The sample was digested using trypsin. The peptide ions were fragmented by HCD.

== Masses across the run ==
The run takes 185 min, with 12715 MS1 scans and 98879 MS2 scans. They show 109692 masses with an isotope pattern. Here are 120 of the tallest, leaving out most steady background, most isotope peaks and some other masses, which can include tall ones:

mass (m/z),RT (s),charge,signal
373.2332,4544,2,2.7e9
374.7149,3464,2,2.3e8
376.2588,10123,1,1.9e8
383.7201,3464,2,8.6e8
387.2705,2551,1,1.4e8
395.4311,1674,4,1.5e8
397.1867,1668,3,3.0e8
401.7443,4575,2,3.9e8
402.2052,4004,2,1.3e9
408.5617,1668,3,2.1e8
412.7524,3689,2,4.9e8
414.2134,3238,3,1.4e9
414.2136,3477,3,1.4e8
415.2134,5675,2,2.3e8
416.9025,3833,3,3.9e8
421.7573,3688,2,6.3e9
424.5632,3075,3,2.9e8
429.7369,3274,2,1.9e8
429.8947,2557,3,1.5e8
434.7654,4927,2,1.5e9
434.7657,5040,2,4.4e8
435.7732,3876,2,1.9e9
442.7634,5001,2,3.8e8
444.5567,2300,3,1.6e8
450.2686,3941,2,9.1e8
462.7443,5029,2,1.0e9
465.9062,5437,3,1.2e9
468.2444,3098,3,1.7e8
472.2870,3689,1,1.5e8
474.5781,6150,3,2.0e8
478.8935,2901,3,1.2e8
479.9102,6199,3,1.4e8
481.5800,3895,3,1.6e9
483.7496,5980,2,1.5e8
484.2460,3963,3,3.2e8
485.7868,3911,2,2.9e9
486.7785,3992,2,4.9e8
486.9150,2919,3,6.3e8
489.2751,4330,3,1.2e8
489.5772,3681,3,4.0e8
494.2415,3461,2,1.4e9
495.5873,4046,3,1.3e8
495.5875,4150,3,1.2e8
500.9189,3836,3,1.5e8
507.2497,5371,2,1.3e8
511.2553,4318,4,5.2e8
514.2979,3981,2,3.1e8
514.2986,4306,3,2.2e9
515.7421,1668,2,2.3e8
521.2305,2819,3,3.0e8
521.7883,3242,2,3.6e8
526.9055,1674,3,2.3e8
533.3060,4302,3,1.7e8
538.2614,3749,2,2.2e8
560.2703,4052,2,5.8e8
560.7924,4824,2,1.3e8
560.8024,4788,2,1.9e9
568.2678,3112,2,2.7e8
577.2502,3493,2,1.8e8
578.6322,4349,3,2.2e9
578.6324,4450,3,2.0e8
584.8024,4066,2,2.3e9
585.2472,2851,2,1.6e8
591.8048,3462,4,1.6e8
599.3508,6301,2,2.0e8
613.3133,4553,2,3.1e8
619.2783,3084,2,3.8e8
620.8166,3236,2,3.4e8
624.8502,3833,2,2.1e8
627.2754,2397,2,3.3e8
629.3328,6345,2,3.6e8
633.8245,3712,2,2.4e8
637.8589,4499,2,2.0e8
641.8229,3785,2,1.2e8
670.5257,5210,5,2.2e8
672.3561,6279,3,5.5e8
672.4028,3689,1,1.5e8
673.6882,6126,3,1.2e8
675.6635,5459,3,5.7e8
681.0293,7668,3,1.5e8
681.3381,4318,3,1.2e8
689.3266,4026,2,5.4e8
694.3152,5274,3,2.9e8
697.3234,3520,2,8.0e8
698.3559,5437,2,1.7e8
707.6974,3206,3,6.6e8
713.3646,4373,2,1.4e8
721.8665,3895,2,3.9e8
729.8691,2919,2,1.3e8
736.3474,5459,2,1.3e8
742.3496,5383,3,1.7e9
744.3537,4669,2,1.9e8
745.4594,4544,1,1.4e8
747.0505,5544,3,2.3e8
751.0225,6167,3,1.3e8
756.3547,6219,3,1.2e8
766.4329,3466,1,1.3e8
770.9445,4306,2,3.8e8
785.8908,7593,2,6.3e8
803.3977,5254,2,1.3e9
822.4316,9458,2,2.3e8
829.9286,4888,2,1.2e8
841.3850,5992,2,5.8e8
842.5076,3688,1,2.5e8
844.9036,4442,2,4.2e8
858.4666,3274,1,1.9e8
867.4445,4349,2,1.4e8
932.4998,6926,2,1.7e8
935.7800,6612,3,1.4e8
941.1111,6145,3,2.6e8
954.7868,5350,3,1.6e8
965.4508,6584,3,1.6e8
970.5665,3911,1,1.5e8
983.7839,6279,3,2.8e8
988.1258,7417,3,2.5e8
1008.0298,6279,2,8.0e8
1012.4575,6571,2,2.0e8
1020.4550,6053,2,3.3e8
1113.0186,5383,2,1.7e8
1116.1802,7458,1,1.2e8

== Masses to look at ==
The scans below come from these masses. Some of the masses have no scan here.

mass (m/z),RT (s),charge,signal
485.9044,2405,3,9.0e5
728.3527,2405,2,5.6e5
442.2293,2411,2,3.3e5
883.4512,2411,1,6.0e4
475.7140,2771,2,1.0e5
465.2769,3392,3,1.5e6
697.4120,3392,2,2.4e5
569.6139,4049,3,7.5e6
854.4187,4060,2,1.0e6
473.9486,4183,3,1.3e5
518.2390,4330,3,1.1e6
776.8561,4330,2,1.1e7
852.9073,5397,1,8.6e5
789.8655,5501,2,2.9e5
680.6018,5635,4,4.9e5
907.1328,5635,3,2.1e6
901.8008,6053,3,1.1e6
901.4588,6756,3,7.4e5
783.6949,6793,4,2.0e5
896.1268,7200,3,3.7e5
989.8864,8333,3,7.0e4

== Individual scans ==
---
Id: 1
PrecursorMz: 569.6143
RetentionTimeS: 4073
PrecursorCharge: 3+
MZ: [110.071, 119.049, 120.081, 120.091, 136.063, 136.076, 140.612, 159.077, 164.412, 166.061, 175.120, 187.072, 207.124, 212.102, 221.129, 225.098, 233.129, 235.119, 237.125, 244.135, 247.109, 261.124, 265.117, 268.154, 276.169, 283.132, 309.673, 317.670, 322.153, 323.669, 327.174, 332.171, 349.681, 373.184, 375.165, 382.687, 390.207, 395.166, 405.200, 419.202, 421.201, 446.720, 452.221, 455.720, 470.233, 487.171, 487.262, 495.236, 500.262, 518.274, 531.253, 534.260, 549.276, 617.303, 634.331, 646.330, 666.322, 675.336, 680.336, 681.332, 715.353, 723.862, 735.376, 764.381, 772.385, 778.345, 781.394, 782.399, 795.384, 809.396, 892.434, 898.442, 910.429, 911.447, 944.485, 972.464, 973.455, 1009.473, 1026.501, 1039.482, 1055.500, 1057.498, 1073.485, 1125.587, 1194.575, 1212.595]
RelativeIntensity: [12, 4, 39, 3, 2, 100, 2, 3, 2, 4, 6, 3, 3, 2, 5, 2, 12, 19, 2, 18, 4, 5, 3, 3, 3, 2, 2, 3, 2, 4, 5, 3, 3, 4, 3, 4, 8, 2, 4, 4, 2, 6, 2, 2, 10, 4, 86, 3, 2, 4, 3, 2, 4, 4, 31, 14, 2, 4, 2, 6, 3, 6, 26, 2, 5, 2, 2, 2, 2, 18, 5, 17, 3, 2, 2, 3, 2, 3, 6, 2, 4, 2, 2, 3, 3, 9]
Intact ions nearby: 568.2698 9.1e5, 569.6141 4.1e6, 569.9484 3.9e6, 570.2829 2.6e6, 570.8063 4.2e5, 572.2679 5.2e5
Suggested sequence: YPPHSVQYTFPNTR [99%]
Peaks accounted for:
ion	m/z
y1 +R	175.120
y2 +T	276.169
y3 +N	390.207
y4 +P	487.262
y4^2	244.135
y5 +F	634.331
y5^2	317.670
y6 +T	735.376
y7 +Y	898.442
y8 +Q	1026.501
y10 +SV	1212.595
y11^2 +H	675.336
y12^2 +P	723.862
y13^2 +P	772.385
b2 +YP	261.124
b4 +PH	495.236
b6 +SV	681.332
b7 +Q	809.396
b7^2	405.200
b8 +Y	972.464
y3-17	373.184
y4-17	470.233
y5-17	617.303
y8-17	1009.473
y10-18	1194.575
y11-18^2	666.322
y12-17^2	715.353
b6-18^2	332.171
b9-18	1055.500
a2	233.129
int(PH-28)	207.124
int(PN)	212.102
int(HS)	225.098
int(PH)	235.119
int(YT-28)	237.125
int(YT-18)	247.109
int(YT)	265.117
int(PHS)	322.153
int(PPHS)	419.202
int(PPHSV)	518.274
int(PHSVQ)	549.276
int(PPHSVQ)	646.330
Imm-H	110.071
Imm-F	120.081
Imm-Y	136.076

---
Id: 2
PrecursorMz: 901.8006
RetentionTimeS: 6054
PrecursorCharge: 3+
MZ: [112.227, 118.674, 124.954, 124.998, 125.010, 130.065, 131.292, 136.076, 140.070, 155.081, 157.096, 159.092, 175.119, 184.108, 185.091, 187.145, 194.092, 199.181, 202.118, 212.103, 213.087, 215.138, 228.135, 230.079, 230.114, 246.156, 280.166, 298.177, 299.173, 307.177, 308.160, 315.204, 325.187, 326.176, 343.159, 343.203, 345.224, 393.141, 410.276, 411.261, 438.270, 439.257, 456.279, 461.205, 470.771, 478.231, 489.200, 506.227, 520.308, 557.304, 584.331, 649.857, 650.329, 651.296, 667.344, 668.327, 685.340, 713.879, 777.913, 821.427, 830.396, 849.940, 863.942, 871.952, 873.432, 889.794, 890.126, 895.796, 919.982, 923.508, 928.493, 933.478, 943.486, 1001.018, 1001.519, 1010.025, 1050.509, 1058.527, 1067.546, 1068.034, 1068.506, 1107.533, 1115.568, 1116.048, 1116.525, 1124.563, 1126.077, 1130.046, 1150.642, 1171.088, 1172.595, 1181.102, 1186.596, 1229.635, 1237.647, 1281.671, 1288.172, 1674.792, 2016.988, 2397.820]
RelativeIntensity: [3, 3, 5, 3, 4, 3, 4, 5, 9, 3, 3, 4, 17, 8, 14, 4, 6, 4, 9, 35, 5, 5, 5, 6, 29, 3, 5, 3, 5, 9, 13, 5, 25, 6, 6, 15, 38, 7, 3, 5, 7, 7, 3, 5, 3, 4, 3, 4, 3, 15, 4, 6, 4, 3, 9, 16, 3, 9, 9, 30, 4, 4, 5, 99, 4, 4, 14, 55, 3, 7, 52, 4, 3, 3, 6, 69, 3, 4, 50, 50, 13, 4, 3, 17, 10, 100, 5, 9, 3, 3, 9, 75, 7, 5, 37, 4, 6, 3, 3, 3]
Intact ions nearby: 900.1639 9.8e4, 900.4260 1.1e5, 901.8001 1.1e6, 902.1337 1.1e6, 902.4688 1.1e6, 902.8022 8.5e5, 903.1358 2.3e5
Suggested sequence: QTILNDYITSQQMQVNLRPDVAR [99%]
Peaks accounted for:
ion	m/z
y1 +R	175.119
y2 +A	246.156
y3 +V	345.224
y5 +PD	557.304
y8^2 +NLR	470.771
y9^2 +V	520.308
y10^2 +Q	584.331
y11^2 +M	649.857
y12^2 +Q	713.879
y13^2 +Q	777.913
y14^2 +S	821.427
y15^2 +T	871.952
y16^2 +I	928.493
y17^2 +Y	1010.025
y18^2 +D	1067.546
y19^2 +N	1124.563
y20^2 +L	1181.102
y21^2 +I	1237.647
y22^2 +T	1288.172
b2 +QT	230.114
b3 +I	343.203
b4 +L	456.279
b6 +ND	685.340
b21^2	1229.635
y8-17	923.508
y10-17	1150.642
y11-17	1281.671
y16-17^2	919.982
y17-18^2	1001.018
y17-17^2	1001.519
y18-18^2	1058.527
y19-18^2	1115.568
y19-17^2	1116.048
y20-17^2	1172.595
b2-18	212.103
b2-17	213.087
b3-18	325.187
b3-17	326.176
b4-18	438.270
b4-17	439.257
b6-18	667.344
b6-17	668.327
b7-18	830.396
b8-18	943.486
b20-18^2	1171.088
a2	202.118
a3	315.204
precursor-18^3	895.796
int(TI-28)	187.145
int(TI)	215.138
int(LN)	228.135
int(ND)	230.079
int(LND)	343.159
int(NDY)	393.141
int(LNDY)	506.227
Imm-Y	136.076

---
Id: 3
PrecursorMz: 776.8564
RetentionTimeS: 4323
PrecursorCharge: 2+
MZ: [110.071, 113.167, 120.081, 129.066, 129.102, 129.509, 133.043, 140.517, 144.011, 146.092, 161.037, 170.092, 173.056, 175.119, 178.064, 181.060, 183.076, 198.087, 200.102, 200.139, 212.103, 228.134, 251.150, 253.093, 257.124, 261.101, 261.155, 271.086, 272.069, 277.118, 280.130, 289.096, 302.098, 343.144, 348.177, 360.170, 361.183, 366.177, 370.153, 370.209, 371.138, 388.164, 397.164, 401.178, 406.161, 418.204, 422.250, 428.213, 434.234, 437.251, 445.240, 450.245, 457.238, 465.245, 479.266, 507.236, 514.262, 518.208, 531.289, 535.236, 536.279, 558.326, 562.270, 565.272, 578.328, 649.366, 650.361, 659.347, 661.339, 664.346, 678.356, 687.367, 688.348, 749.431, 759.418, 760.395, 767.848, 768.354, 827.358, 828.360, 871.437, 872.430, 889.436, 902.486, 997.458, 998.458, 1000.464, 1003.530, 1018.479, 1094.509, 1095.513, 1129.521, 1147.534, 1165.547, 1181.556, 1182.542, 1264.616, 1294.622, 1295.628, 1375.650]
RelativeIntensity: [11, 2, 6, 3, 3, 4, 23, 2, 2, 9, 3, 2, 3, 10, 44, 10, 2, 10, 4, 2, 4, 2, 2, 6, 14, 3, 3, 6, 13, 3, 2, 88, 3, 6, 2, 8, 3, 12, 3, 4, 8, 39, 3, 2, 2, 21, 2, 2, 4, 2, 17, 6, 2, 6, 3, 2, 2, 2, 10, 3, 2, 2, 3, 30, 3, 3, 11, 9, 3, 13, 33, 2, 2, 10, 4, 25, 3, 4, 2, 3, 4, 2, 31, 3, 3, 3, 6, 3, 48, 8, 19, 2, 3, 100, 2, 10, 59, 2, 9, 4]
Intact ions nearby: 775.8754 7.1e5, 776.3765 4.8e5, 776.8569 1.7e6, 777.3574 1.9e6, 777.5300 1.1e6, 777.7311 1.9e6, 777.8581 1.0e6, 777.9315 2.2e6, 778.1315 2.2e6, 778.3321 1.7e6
Suggested sequence: C[Carbamidomethyl]QVFEETQIGGER [99%]
Peaks accounted for:
ion	m/z
y1 +R	175.119
y3 +GE	361.183
y4 +G	418.204
y5 +I	531.289
y6 +Q	659.347
y7 +T	760.395
y8 +E	889.436
y9 +E	1018.479
y10 +F	1165.547
y11 +V	1264.616
b2 +C[Carbamidomethyl]Q	289.096
b3 +V	388.164
b4 +F	535.236
y4-17	401.178
y5-17	514.262
y9-18	1000.464
y10-18	1147.534
y12-17	1375.650
b2-18	271.086
b2-17	272.069
b3-18	370.153
b3-17	371.138
b4-17	518.208
a1	133.043
a2	261.101
a3	360.170
a4	507.236
precursor-18^2	767.848
int(QV-28)	200.139
int(QV)	228.134
int(FE)	277.118
int(FEE)	406.161
Imm-F	120.081
precursor-18^2+i	768.354

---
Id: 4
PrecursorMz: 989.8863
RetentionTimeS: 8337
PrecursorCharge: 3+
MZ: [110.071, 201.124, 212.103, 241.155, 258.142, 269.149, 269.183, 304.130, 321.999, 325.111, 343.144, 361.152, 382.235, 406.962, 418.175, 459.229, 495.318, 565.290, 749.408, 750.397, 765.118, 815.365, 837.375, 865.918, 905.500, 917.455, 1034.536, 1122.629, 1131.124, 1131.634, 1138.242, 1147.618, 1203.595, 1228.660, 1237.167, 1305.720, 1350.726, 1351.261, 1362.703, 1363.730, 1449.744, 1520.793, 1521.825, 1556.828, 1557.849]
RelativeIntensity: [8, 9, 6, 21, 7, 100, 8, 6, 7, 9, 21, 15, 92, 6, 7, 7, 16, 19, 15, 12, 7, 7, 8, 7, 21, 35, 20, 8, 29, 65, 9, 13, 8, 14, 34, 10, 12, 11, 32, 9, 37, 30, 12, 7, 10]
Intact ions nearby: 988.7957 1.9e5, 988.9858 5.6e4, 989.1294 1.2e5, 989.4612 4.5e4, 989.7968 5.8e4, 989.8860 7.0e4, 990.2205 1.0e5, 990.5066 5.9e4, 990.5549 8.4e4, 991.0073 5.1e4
Suggested sequence: [Delta:H(2)C(2)]-LELLPDPLLRPSPLLATGQPAGSEDLTK [40%]; alternatively another sequence or form [60%]
Peaks accounted for:
ion	m/z
y9	917.455
y9^2	459.229
y12 +TGQ	1203.595
y22^2	1131.124
y24^2 +PD	1237.167
b2 +[Delta:H(2)C(2)]-LE	269.149
b3 +L	382.235
b4 +L	495.318
y22-17^2	1122.629
y24-17^2	1228.660
a2	241.155
y22^2+i	1131.634

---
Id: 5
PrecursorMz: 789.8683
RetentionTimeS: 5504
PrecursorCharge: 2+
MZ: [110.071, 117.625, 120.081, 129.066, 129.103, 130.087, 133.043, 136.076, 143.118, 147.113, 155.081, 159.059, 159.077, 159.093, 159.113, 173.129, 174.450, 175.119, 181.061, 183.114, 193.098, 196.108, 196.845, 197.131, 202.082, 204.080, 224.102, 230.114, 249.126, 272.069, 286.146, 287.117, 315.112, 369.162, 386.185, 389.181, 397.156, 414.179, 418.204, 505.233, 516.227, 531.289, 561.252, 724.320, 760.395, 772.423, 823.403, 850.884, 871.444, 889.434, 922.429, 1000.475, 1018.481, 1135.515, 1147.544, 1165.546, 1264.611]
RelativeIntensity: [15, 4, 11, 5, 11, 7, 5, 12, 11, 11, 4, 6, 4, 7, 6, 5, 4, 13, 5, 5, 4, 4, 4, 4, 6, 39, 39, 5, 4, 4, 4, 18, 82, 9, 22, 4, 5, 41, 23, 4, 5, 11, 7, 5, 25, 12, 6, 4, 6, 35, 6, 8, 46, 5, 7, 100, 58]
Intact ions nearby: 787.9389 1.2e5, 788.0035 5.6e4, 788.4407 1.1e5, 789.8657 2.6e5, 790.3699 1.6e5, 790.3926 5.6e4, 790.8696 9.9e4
Relative to scan 3, this peptide measures about 26.02 Da heavier. Shared peaks include scan 3's y1, y4, y5, y7, y8, y9, y10 and y11. Shifted by that mass: scan 3's b2 to 315.112, b3 to 414.179, b4 to 561.252.
Suggested sequence: [Delta:H(2)C(2)]-C[Carbamidomethyl]QVFEETQIGGER [85%]; alternatively another sequence or form [15%]
Peaks accounted for:
ion	m/z
y1 +R	175.119
y4 +GGE	418.204
y5 +I	531.289
y7 +TQ	760.395
y8 +E	889.434
y9 +E	1018.481
y10 +F	1165.546
y11 +V	1264.611
b2 +[Delta:H(2)C(2)]-C[Carbamidomethyl]Q	315.112
b3 +V	414.179
b4 +F	561.252
y9-18	1000.475
y10-18	1147.544
b3-17	397.156
a1	159.059
a2	287.117
a3	386.185
int(TQ)	230.114
Imm-F	120.081
Imm-C(cam)	133.043

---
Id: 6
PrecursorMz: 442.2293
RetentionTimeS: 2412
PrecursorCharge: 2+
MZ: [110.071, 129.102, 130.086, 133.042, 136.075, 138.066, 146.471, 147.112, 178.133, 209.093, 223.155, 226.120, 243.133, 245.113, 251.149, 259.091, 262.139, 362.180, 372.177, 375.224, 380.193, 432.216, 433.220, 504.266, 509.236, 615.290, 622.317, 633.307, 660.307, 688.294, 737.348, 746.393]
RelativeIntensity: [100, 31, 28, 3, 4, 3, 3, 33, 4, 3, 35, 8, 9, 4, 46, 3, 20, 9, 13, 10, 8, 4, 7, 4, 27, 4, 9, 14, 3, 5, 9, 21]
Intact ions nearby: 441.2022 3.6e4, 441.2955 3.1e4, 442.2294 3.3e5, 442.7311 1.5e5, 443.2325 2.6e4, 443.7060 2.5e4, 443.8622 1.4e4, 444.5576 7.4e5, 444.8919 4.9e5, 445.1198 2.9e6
Suggested sequence: HLEELDK [99%]
Peaks accounted for:
ion	m/z
y1 +K	147.112
y2 +D	262.139
y3 +L	375.224
y4 +E	504.266
y5 +E	633.307
y6 +L	746.393
b2 +HL	251.149
b3 +E	380.193
b4 +E	509.236
b5 +L	622.317
b6 +D	737.348
y1-18	129.102
y1-17	130.086
y2-17	245.113
y5-18	615.290
b3-18	362.180
a2	223.155
precursor-18^2	433.220
int(LE)	243.133
int(EE)	259.091
int(LEE)	372.177
Imm-H	110.071

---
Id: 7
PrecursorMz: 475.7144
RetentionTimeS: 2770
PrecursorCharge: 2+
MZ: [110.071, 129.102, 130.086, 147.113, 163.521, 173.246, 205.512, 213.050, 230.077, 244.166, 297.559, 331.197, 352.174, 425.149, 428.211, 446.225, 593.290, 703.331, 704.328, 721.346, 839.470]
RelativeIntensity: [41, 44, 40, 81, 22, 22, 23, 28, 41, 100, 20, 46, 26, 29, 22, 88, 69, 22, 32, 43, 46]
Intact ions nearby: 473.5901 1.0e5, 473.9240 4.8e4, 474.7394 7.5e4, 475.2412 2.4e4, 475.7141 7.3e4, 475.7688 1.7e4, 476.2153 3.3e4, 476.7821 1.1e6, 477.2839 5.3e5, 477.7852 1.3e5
Suggested sequence: DNQFDSPK [99%]
Peaks accounted for:
ion	m/z
y1 +K	147.113
y2 +P	244.166
y3 +S	331.197
y4 +D	446.225
y5 +F	593.290
y6 +Q	721.346
b2 +DN	230.077
y1-18	129.102
y1-17	130.086
y4-18	428.211
y6-17	704.328
y6-18^2	352.174
b2-17	213.050

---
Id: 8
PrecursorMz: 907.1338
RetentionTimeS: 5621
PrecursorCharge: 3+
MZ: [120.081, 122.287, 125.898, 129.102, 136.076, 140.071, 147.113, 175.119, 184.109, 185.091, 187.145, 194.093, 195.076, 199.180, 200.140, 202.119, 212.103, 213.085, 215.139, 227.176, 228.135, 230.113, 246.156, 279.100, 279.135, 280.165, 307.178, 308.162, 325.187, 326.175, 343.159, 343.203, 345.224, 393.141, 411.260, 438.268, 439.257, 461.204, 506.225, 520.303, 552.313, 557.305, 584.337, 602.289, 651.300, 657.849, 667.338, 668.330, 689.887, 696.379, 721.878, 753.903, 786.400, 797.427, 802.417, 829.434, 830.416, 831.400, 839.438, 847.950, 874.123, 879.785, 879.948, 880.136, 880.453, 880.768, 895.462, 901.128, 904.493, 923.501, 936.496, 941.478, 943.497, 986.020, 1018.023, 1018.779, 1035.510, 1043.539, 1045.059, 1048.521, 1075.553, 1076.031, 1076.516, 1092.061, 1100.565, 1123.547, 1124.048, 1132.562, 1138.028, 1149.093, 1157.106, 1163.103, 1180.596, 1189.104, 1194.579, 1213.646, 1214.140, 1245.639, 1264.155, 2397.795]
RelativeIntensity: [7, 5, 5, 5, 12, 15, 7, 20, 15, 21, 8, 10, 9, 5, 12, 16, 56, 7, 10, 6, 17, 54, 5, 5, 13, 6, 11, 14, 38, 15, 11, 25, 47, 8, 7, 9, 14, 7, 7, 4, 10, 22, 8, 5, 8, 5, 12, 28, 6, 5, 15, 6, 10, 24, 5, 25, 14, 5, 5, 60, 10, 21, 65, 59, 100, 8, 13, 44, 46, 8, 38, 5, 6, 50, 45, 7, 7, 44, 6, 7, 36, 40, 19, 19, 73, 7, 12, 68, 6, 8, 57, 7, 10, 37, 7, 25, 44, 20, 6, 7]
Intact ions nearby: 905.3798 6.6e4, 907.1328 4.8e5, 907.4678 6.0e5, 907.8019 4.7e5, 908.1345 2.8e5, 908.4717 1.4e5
Against scan 2, this peptide measures about 16.00 Da heavier. Shared peaks include that scan's b2, b3, y1, y2, y3, y5, y9^2 and y10^2. Shifted by that mass, divided by the ion's charge: that scan's y11^2 to 657.849, y12^2 to 721.878, y14^2 to 829.434, y15^2 to 879.948, y16^2 to 936.496.
Suggested sequence: QTILNDYITSQQM[Oxidation]QVNLRPDVAR [99%]
Peaks accounted for:
ion	m/z
y1 +R	175.119
y2 +A	246.156
y3 +V	345.224
y5 +PD	557.305
y9^2	520.303
y10^2 +Q	584.337
y11^2 +M[Oxidation]	657.849
y12^2 +Q	721.878
y14^2 +SQ	829.434
y15^2 +T	879.948
y16^2 +I	936.496
y17^2 +Y	1018.023
y18^2 +D	1075.553
y19^2 +N	1132.562
y20^2 +L	1189.104
y21^2 +I	1245.639
b2 +QT	230.113
b3 +I	343.203
y6-17	696.379
y8-17	923.501
y14-64^2	797.427
y15-64^2	847.950
y16-64^2	904.493
y17-64^2	986.020
y18-64^2	1043.539
y19-64^2	1100.565
y19-18^2	1123.547
y19-17^2	1124.048
y20-64^2	1157.106
y20-17^2	1180.596
y21-64^2	1213.646
b2-18	212.103
b2-17	213.085
b3-18	325.187
b3-17	326.175
b4-18	438.268
b4-17	439.257
b5-18	552.313
b6-18	667.338
b6-17	668.330
b7-18	830.416
b7-17	831.400
b8-18	943.497
a2	202.119
precursor-18^3	901.128
int(TI-28)	187.145
int(IL-28)	199.180
int(LN-28)	200.140
int(TI)	215.139
int(IL)	227.176
int(LN)	228.135
int(LND)	343.159
int(NDY)	393.141
int(LNDY)	506.225
Imm-Y	136.076
y15^2+i	880.453
y21-64^2+i	1214.140

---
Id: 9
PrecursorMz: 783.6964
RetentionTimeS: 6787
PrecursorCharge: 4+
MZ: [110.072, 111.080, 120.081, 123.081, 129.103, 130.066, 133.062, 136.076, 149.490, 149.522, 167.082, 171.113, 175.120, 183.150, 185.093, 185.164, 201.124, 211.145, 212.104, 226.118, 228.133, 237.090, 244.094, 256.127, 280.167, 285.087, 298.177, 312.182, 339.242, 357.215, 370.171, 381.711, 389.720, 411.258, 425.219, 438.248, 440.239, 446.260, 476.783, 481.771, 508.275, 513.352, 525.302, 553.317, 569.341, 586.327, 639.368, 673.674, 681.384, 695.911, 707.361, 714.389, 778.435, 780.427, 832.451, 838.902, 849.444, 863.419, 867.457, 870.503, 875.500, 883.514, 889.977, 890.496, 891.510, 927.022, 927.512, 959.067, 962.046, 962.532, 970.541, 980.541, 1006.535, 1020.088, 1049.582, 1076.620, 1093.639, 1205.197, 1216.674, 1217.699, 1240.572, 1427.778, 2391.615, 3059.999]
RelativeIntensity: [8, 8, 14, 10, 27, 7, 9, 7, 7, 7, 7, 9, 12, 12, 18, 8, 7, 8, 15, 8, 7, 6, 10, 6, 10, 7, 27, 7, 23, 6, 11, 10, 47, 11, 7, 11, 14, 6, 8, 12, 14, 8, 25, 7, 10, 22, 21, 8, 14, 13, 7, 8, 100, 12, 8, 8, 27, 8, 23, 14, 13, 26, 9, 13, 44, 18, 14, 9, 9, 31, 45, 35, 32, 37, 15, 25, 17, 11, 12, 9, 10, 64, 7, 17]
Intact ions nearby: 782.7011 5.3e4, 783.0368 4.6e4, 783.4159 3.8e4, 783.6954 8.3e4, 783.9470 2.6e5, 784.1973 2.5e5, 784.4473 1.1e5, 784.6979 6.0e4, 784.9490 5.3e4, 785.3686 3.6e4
Suggested sequence: PSLLNPTGSILVSSPLKPNPLDLPQLQHR [99%]
Peaks accounted for:
ion	m/z
y1 +R	175.120
y2 +H	312.182
y3 +Q	440.239
y4 +L	553.317
y5 +Q	681.384
y6 +P	778.435
y6^2	389.720
y7 +L	891.510
y7^2	446.260
y8 +D	1006.535
y10 +PL	1216.674
y12 +PN	1427.778
y12^2	714.389
y15^2 +PLK	883.514
y16^2 +S	927.022
y17^2 +S	970.541
y18^2 +V	1020.088
y19^2 +L	1076.620
y22^2 +GSI	1205.197
b2 +PS	185.093
b3 +L	298.177
b4 +L	411.258
b5 +N	525.302
b8 +PTG	780.427
b9 +S	867.457
b10 +I	980.541
b11 +L	1093.639
y3-17^2	212.104
b2-18	167.082
b3-18	280.167
b5-17	508.275
b9-18	849.444
b10-18	962.532
b24-17^2	1217.699
int(PL-28)	183.150
int(SL)	201.124
int(PL)	211.145
int(PQ)	226.118
int(LN)	228.133
int(PTG)	256.127
int(PLK)	339.242
int(NPTG)	370.171
Imm-H	110.072

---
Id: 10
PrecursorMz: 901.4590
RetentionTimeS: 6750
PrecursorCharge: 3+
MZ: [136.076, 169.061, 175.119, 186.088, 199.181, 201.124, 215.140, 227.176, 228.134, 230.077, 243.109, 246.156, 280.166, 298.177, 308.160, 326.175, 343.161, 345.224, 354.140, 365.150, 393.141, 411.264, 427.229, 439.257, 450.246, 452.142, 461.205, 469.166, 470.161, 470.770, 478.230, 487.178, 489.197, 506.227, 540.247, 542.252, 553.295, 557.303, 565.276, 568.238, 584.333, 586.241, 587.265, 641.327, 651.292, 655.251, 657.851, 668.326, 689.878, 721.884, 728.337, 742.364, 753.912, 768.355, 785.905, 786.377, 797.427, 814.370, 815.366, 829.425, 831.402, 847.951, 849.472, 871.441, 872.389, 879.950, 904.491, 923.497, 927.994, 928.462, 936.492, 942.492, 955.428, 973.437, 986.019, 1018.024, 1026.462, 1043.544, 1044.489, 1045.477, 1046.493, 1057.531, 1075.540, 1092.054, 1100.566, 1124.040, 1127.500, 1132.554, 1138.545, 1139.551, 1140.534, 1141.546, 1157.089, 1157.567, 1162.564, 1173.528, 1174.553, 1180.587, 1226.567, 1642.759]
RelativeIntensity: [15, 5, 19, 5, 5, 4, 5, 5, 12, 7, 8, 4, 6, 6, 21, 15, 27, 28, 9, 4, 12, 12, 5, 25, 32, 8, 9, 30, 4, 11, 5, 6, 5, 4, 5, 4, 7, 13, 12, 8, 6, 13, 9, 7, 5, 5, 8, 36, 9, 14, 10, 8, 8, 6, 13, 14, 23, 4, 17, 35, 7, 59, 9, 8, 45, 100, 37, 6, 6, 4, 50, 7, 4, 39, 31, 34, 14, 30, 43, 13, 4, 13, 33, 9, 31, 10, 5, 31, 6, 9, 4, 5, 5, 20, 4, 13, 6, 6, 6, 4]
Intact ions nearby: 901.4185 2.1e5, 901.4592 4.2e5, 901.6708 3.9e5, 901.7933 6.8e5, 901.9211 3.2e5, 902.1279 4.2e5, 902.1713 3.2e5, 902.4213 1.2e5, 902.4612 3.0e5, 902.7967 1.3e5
Compared with scan 8, the neutral mass is about 17.02 Da lighter. Recurring here: that scan's y10^2, y11^2, y12^2, y14^2, y15^2, y16^2, y17^2 and y18^2. Moved by the same mass: that scan's b3 to 326.175.
Suggested sequence: [Gln->pyro-Glu]-QTILNDYITSQQM[Oxidation]QVNLRPDVAR [99%]
Peaks accounted for:
ion	m/z
y1 +R	175.119
y2 +A	246.156
y3 +V	345.224
y5 +PD	557.303
y8^2 +NLR	470.770
y10^2 +QV	584.333
y11^2 +M[Oxidation]	657.851
y12^2 +Q	721.884
y13^2 +Q	785.905
y14^2 +S	829.425
y15^2 +T	879.950
y16^2 +I	936.492
y17^2 +Y	1018.024
y18^2 +D	1075.540
b3 +[Gln->pyro-Glu]-QTI	326.175
b4 +L	439.257
b5 +N	553.295
b6 +D	668.326
b10	1132.554
y12-64^2	689.878
y13-64^2	753.912
y14-64^2	797.427
y15-64^2	847.951
y15-17^2	871.441
y16-64^2	904.491
y17-64^2	986.019
y18-64^2	1043.544
y19-17^2	1124.040
y20-17^2	1180.587
b3-18	308.160
b7-17	814.370
a3	298.177
int(LND)	343.161
int(NDY)	393.141
int(LNDY)	506.227
Imm-Y	136.076

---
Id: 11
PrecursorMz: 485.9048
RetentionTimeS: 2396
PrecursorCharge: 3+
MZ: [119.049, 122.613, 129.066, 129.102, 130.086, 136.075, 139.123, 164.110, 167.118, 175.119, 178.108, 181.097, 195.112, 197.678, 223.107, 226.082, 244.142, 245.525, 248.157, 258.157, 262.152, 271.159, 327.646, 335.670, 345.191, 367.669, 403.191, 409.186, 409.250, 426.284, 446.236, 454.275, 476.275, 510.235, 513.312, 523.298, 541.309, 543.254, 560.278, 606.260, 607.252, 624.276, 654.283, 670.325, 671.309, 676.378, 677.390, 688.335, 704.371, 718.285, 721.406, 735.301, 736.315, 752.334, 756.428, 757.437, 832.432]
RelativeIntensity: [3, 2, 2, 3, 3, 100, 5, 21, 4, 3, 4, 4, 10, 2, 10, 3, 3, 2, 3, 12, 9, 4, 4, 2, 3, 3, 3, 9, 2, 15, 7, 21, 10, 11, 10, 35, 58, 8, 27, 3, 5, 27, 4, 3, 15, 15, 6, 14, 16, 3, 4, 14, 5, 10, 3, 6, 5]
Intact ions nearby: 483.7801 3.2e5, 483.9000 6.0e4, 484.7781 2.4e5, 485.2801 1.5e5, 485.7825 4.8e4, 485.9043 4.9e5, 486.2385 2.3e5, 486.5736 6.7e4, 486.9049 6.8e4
Suggested sequence: RTPVSYQNTM[Oxidation]SR [99%]
Peaks accounted for:
ion	m/z
y1 +R	175.119
y2 +S	262.152
y3 +M[Oxidation]	409.186
y4 +T	510.235
y5 +N	624.276
y6 +Q	752.334
b2 +RT	258.157
b3^2 +P	178.108
b4 +V	454.275
b5 +S	541.309
b5^2	271.159
b6 +Y	704.371
b7 +Q	832.432
y2-18	244.142
y3-64	345.191
y4-64	446.236
y5-64	560.278
y5-18	606.260
y5-17	607.252
y6-64	688.335
y6-17	735.301
y6-18^2	367.669
b5-18	523.298
a4	426.284
a5	513.312
a6	676.378
Imm-Y	136.075

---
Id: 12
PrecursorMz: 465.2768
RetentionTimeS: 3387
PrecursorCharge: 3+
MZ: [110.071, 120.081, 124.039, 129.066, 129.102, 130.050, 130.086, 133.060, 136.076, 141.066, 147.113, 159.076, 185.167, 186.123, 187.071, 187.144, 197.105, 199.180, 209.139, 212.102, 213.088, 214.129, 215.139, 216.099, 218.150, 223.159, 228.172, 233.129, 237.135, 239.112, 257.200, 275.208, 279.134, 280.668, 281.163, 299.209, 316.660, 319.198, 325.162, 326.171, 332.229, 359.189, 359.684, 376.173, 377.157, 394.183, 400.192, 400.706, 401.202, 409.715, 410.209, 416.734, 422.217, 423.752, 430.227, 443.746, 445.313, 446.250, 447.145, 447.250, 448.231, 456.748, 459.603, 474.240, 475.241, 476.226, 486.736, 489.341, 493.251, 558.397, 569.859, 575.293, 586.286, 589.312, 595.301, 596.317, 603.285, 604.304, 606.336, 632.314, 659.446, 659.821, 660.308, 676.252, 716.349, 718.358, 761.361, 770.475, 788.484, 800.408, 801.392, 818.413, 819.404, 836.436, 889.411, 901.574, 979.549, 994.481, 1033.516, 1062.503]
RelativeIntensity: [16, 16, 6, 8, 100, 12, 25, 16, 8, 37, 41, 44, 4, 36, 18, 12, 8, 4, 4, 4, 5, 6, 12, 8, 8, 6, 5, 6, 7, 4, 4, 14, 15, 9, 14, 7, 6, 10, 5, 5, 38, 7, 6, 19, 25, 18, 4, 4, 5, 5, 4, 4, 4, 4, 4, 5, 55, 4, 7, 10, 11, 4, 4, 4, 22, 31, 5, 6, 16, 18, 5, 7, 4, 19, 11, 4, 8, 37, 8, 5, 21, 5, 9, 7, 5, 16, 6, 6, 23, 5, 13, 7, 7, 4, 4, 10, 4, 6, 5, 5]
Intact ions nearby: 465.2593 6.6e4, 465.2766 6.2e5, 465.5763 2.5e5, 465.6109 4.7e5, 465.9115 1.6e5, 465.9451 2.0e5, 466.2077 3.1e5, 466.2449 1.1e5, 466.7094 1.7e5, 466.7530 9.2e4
Suggested sequence: QQHVIETLIGKK [99%]
Peaks accounted for:
ion	m/z
y1 +K	147.113
y2 +K	275.208
y3 +G	332.229
y4 +I	445.313
y4^2	223.159
y5 +L	558.397
y6 +T	659.446
y7 +E	788.484
y8 +I	901.574
b3 +QQH	394.183
b4 +V	493.251
b5 +I	606.336
y1-18	129.102
y1-17	130.086
y7-18	770.475
b2-18	239.112
b3-18	376.173
b3-17	377.157
b4-18	475.241
b4-17	476.226
b5-17	589.312
b6-17	718.358
b6-18^2	359.189
b7-18	818.413
b7-17	819.404
b7-18^2	409.715
precursor-17^3	459.603
int(GK)	186.123
int(TL-28)	187.144
int(HV-28)	209.139
int(TL)	215.139
int(HV)	237.135
int(IGK)	299.209
Imm-H	110.071

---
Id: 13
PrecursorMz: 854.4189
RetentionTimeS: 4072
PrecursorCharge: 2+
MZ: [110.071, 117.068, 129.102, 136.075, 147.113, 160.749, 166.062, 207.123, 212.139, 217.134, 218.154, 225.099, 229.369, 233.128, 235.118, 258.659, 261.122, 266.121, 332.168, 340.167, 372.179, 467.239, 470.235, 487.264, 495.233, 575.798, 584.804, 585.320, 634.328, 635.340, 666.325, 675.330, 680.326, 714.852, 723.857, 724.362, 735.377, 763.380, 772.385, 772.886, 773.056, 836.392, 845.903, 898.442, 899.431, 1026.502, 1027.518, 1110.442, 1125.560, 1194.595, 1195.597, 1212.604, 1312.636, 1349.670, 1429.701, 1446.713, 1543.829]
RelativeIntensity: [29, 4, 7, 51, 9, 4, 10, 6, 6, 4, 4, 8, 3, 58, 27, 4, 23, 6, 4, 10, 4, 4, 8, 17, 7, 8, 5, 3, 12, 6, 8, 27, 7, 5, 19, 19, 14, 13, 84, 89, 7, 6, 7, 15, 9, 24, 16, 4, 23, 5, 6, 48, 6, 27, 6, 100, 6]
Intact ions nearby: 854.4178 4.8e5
Suggested sequence: YPPHSVQYTFPNTR isolated at M+1 [99%]
Peaks accounted for:
ion	m/z
y4	487.264
y5 +F	634.328
y6 +T	735.377
y7 +Y	898.442
y8 +Q	1026.502
y9 +V	1125.560
y10 +S	1212.604
y11 +H	1349.670
y11^2	675.330
y12 +P	1446.713
y12^2	723.857
y13^2 +P	772.385
b2 +YP	261.122
b4 +PH	495.233
y4-17	470.235
y10-18	1194.595
y11-18^2	666.325
y12-17	1429.701
y12-18^2	714.852
y13-18^2	763.380
b3-18	340.167
a2	233.128
a4	467.239
int(PH-28)	207.123
int(HS)	225.099
int(PH)	235.118
int(PPH)	332.168
Imm-H	110.071
Imm-Y	136.075
y12^2+i	724.362
y13^2+i	772.886
y10-18+i	1195.597

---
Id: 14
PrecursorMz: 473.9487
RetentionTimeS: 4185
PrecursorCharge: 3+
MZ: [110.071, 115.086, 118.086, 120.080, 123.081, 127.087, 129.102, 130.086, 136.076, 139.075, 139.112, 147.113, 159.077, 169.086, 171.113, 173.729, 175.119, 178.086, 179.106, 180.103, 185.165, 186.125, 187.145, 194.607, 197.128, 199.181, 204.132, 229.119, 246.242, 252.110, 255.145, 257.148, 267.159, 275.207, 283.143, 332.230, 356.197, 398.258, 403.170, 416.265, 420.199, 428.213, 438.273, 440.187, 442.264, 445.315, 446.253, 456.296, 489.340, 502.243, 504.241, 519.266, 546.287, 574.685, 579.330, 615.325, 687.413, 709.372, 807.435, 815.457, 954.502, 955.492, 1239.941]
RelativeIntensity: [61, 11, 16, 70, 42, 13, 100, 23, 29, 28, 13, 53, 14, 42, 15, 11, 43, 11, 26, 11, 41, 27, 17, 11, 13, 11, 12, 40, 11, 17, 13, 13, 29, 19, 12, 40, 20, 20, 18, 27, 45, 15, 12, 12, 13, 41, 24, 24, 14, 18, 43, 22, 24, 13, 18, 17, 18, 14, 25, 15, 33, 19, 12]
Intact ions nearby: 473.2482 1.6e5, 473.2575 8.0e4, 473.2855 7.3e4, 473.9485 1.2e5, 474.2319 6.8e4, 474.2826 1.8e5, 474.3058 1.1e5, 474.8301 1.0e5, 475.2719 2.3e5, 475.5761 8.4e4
Relative to scan 12, this peptide measures about 26.02 Da heavier. Shared peaks include scan 12's y1, y2, y3 and y4. Moved by the same mass: scan 12's b3 to 420.199, b4 to 519.266.
Suggested sequence: [Delta:H(2)C(2)]-QQHVIETLIGKK [75%]; alternatively another sequence or form [25%]
Peaks accounted for:
ion	m/z
y1 +K	147.113
y2 +K	275.207
y3 +G	332.230
y4 +I	445.315
b2 +[Delta:H(2)C(2)]-QQ	283.143
b3 +H	420.199
b4 +V	519.266
y1-18	129.102
y1-17	130.086
b3-17	403.170
b4-17	502.243
b5-17	615.325
a1	127.087
a2	255.145
Imm-H	110.071

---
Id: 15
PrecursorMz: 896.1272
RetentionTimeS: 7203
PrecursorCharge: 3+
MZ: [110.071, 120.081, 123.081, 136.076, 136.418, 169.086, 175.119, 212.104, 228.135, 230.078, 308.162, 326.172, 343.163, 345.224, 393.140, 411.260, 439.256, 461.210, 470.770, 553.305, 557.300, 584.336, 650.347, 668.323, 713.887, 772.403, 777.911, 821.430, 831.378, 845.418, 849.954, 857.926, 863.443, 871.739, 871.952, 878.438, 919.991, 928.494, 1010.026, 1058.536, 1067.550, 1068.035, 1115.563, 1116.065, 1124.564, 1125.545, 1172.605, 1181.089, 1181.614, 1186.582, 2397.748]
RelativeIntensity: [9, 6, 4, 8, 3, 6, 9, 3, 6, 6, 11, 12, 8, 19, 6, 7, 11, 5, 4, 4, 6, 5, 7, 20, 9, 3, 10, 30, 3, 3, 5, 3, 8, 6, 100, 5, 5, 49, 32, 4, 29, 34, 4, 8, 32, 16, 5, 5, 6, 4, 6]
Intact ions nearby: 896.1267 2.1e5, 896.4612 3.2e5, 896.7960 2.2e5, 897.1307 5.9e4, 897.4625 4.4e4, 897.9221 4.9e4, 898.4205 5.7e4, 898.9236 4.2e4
Compared with scan 10, this peptide measures about 16.00 Da lighter. The peaks in common include that scan's b4, b5, b6, y1, y3, y5, y8^2 and y10^2. Moved by the same mass, divided by the ion's charge: scan 10's y12^2 to 713.887, y13^2 to 777.911, y14^2 to 821.430, y15^2 to 871.952, y16^2 to 928.494.
Suggested sequence: [Gln->pyro-Glu]-QTILNDYITSQQMQVNLRPDVAR [99%]
Peaks accounted for:
ion	m/z
y1 +R	175.119
y3 +VA	345.224
y5 +PD	557.300
y8^2 +NLR	470.770
y10^2 +QV	584.336
y12^2 +QM	713.887
y13^2 +Q	777.911
y14^2 +S	821.430
y15^2 +T	871.952
y16^2 +I	928.494
y17^2 +Y	1010.026
y18^2 +D	1067.550
y19^2 +N	1124.564
y20^2 +L	1181.089
b3 +[Gln->pyro-Glu]-QTI	326.172
b4 +L	439.256
b5 +N	553.305
b6 +D	668.323
b7 +Y	831.378
y15-17^2	863.443
y16-17^2	919.991
y18-18^2	1058.536
y19-18^2	1115.563
y20-17^2	1172.605
b3-18	308.162
a4	411.260
int(LN)	228.135
int(ND)	230.078
int(LND)	343.163
int(NDY)	393.140
Imm-Y	136.076
y19-18^2+i	1116.065

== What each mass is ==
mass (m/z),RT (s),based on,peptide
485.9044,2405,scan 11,RTPVSYQNTM[Oxidation]SR
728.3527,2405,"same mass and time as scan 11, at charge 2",RTPVSYQNTM[Oxidation]SR
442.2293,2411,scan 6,HLEELDK
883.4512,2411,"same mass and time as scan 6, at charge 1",HLEELDK
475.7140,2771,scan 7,DNQFDSPK
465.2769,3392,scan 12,QQHVIETLIGKK
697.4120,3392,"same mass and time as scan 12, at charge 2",QQHVIETLIGKK
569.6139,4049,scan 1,YPPHSVQYTFPNTR
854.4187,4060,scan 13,YPPHSVQYTFPNTR isolated at M+1
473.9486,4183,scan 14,[Delta:H(2)C(2)]-QQHVIETLIGKK (uncertain)
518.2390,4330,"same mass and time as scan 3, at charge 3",C[Carbamidomethyl]QVFEETQIGGER
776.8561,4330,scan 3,C[Carbamidomethyl]QVFEETQIGGER
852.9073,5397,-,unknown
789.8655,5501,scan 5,[Delta:H(2)C(2)]-C[Carbamidomethyl]QVFEETQIGGER
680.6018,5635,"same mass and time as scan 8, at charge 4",QTILNDYITSQQM[Oxidation]QVNLRPDVAR
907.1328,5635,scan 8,QTILNDYITSQQM[Oxidation]QVNLRPDVAR
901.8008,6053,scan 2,QTILNDYITSQQMQVNLRPDVAR
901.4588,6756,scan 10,[Gln->pyro-Glu]-QTILNDYITSQQM[Oxidation]QVNLRPDVAR
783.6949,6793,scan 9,PSLLNPTGSILVSSPLKPNPLDLPQLQHR
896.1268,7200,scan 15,[Gln->pyro-Glu]-QTILNDYITSQQMQVNLRPDVAR
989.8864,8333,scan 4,[Delta:H(2)C(2)]-LELLPDPLLRPSPLLATGQPAGSEDLTK (only a guess)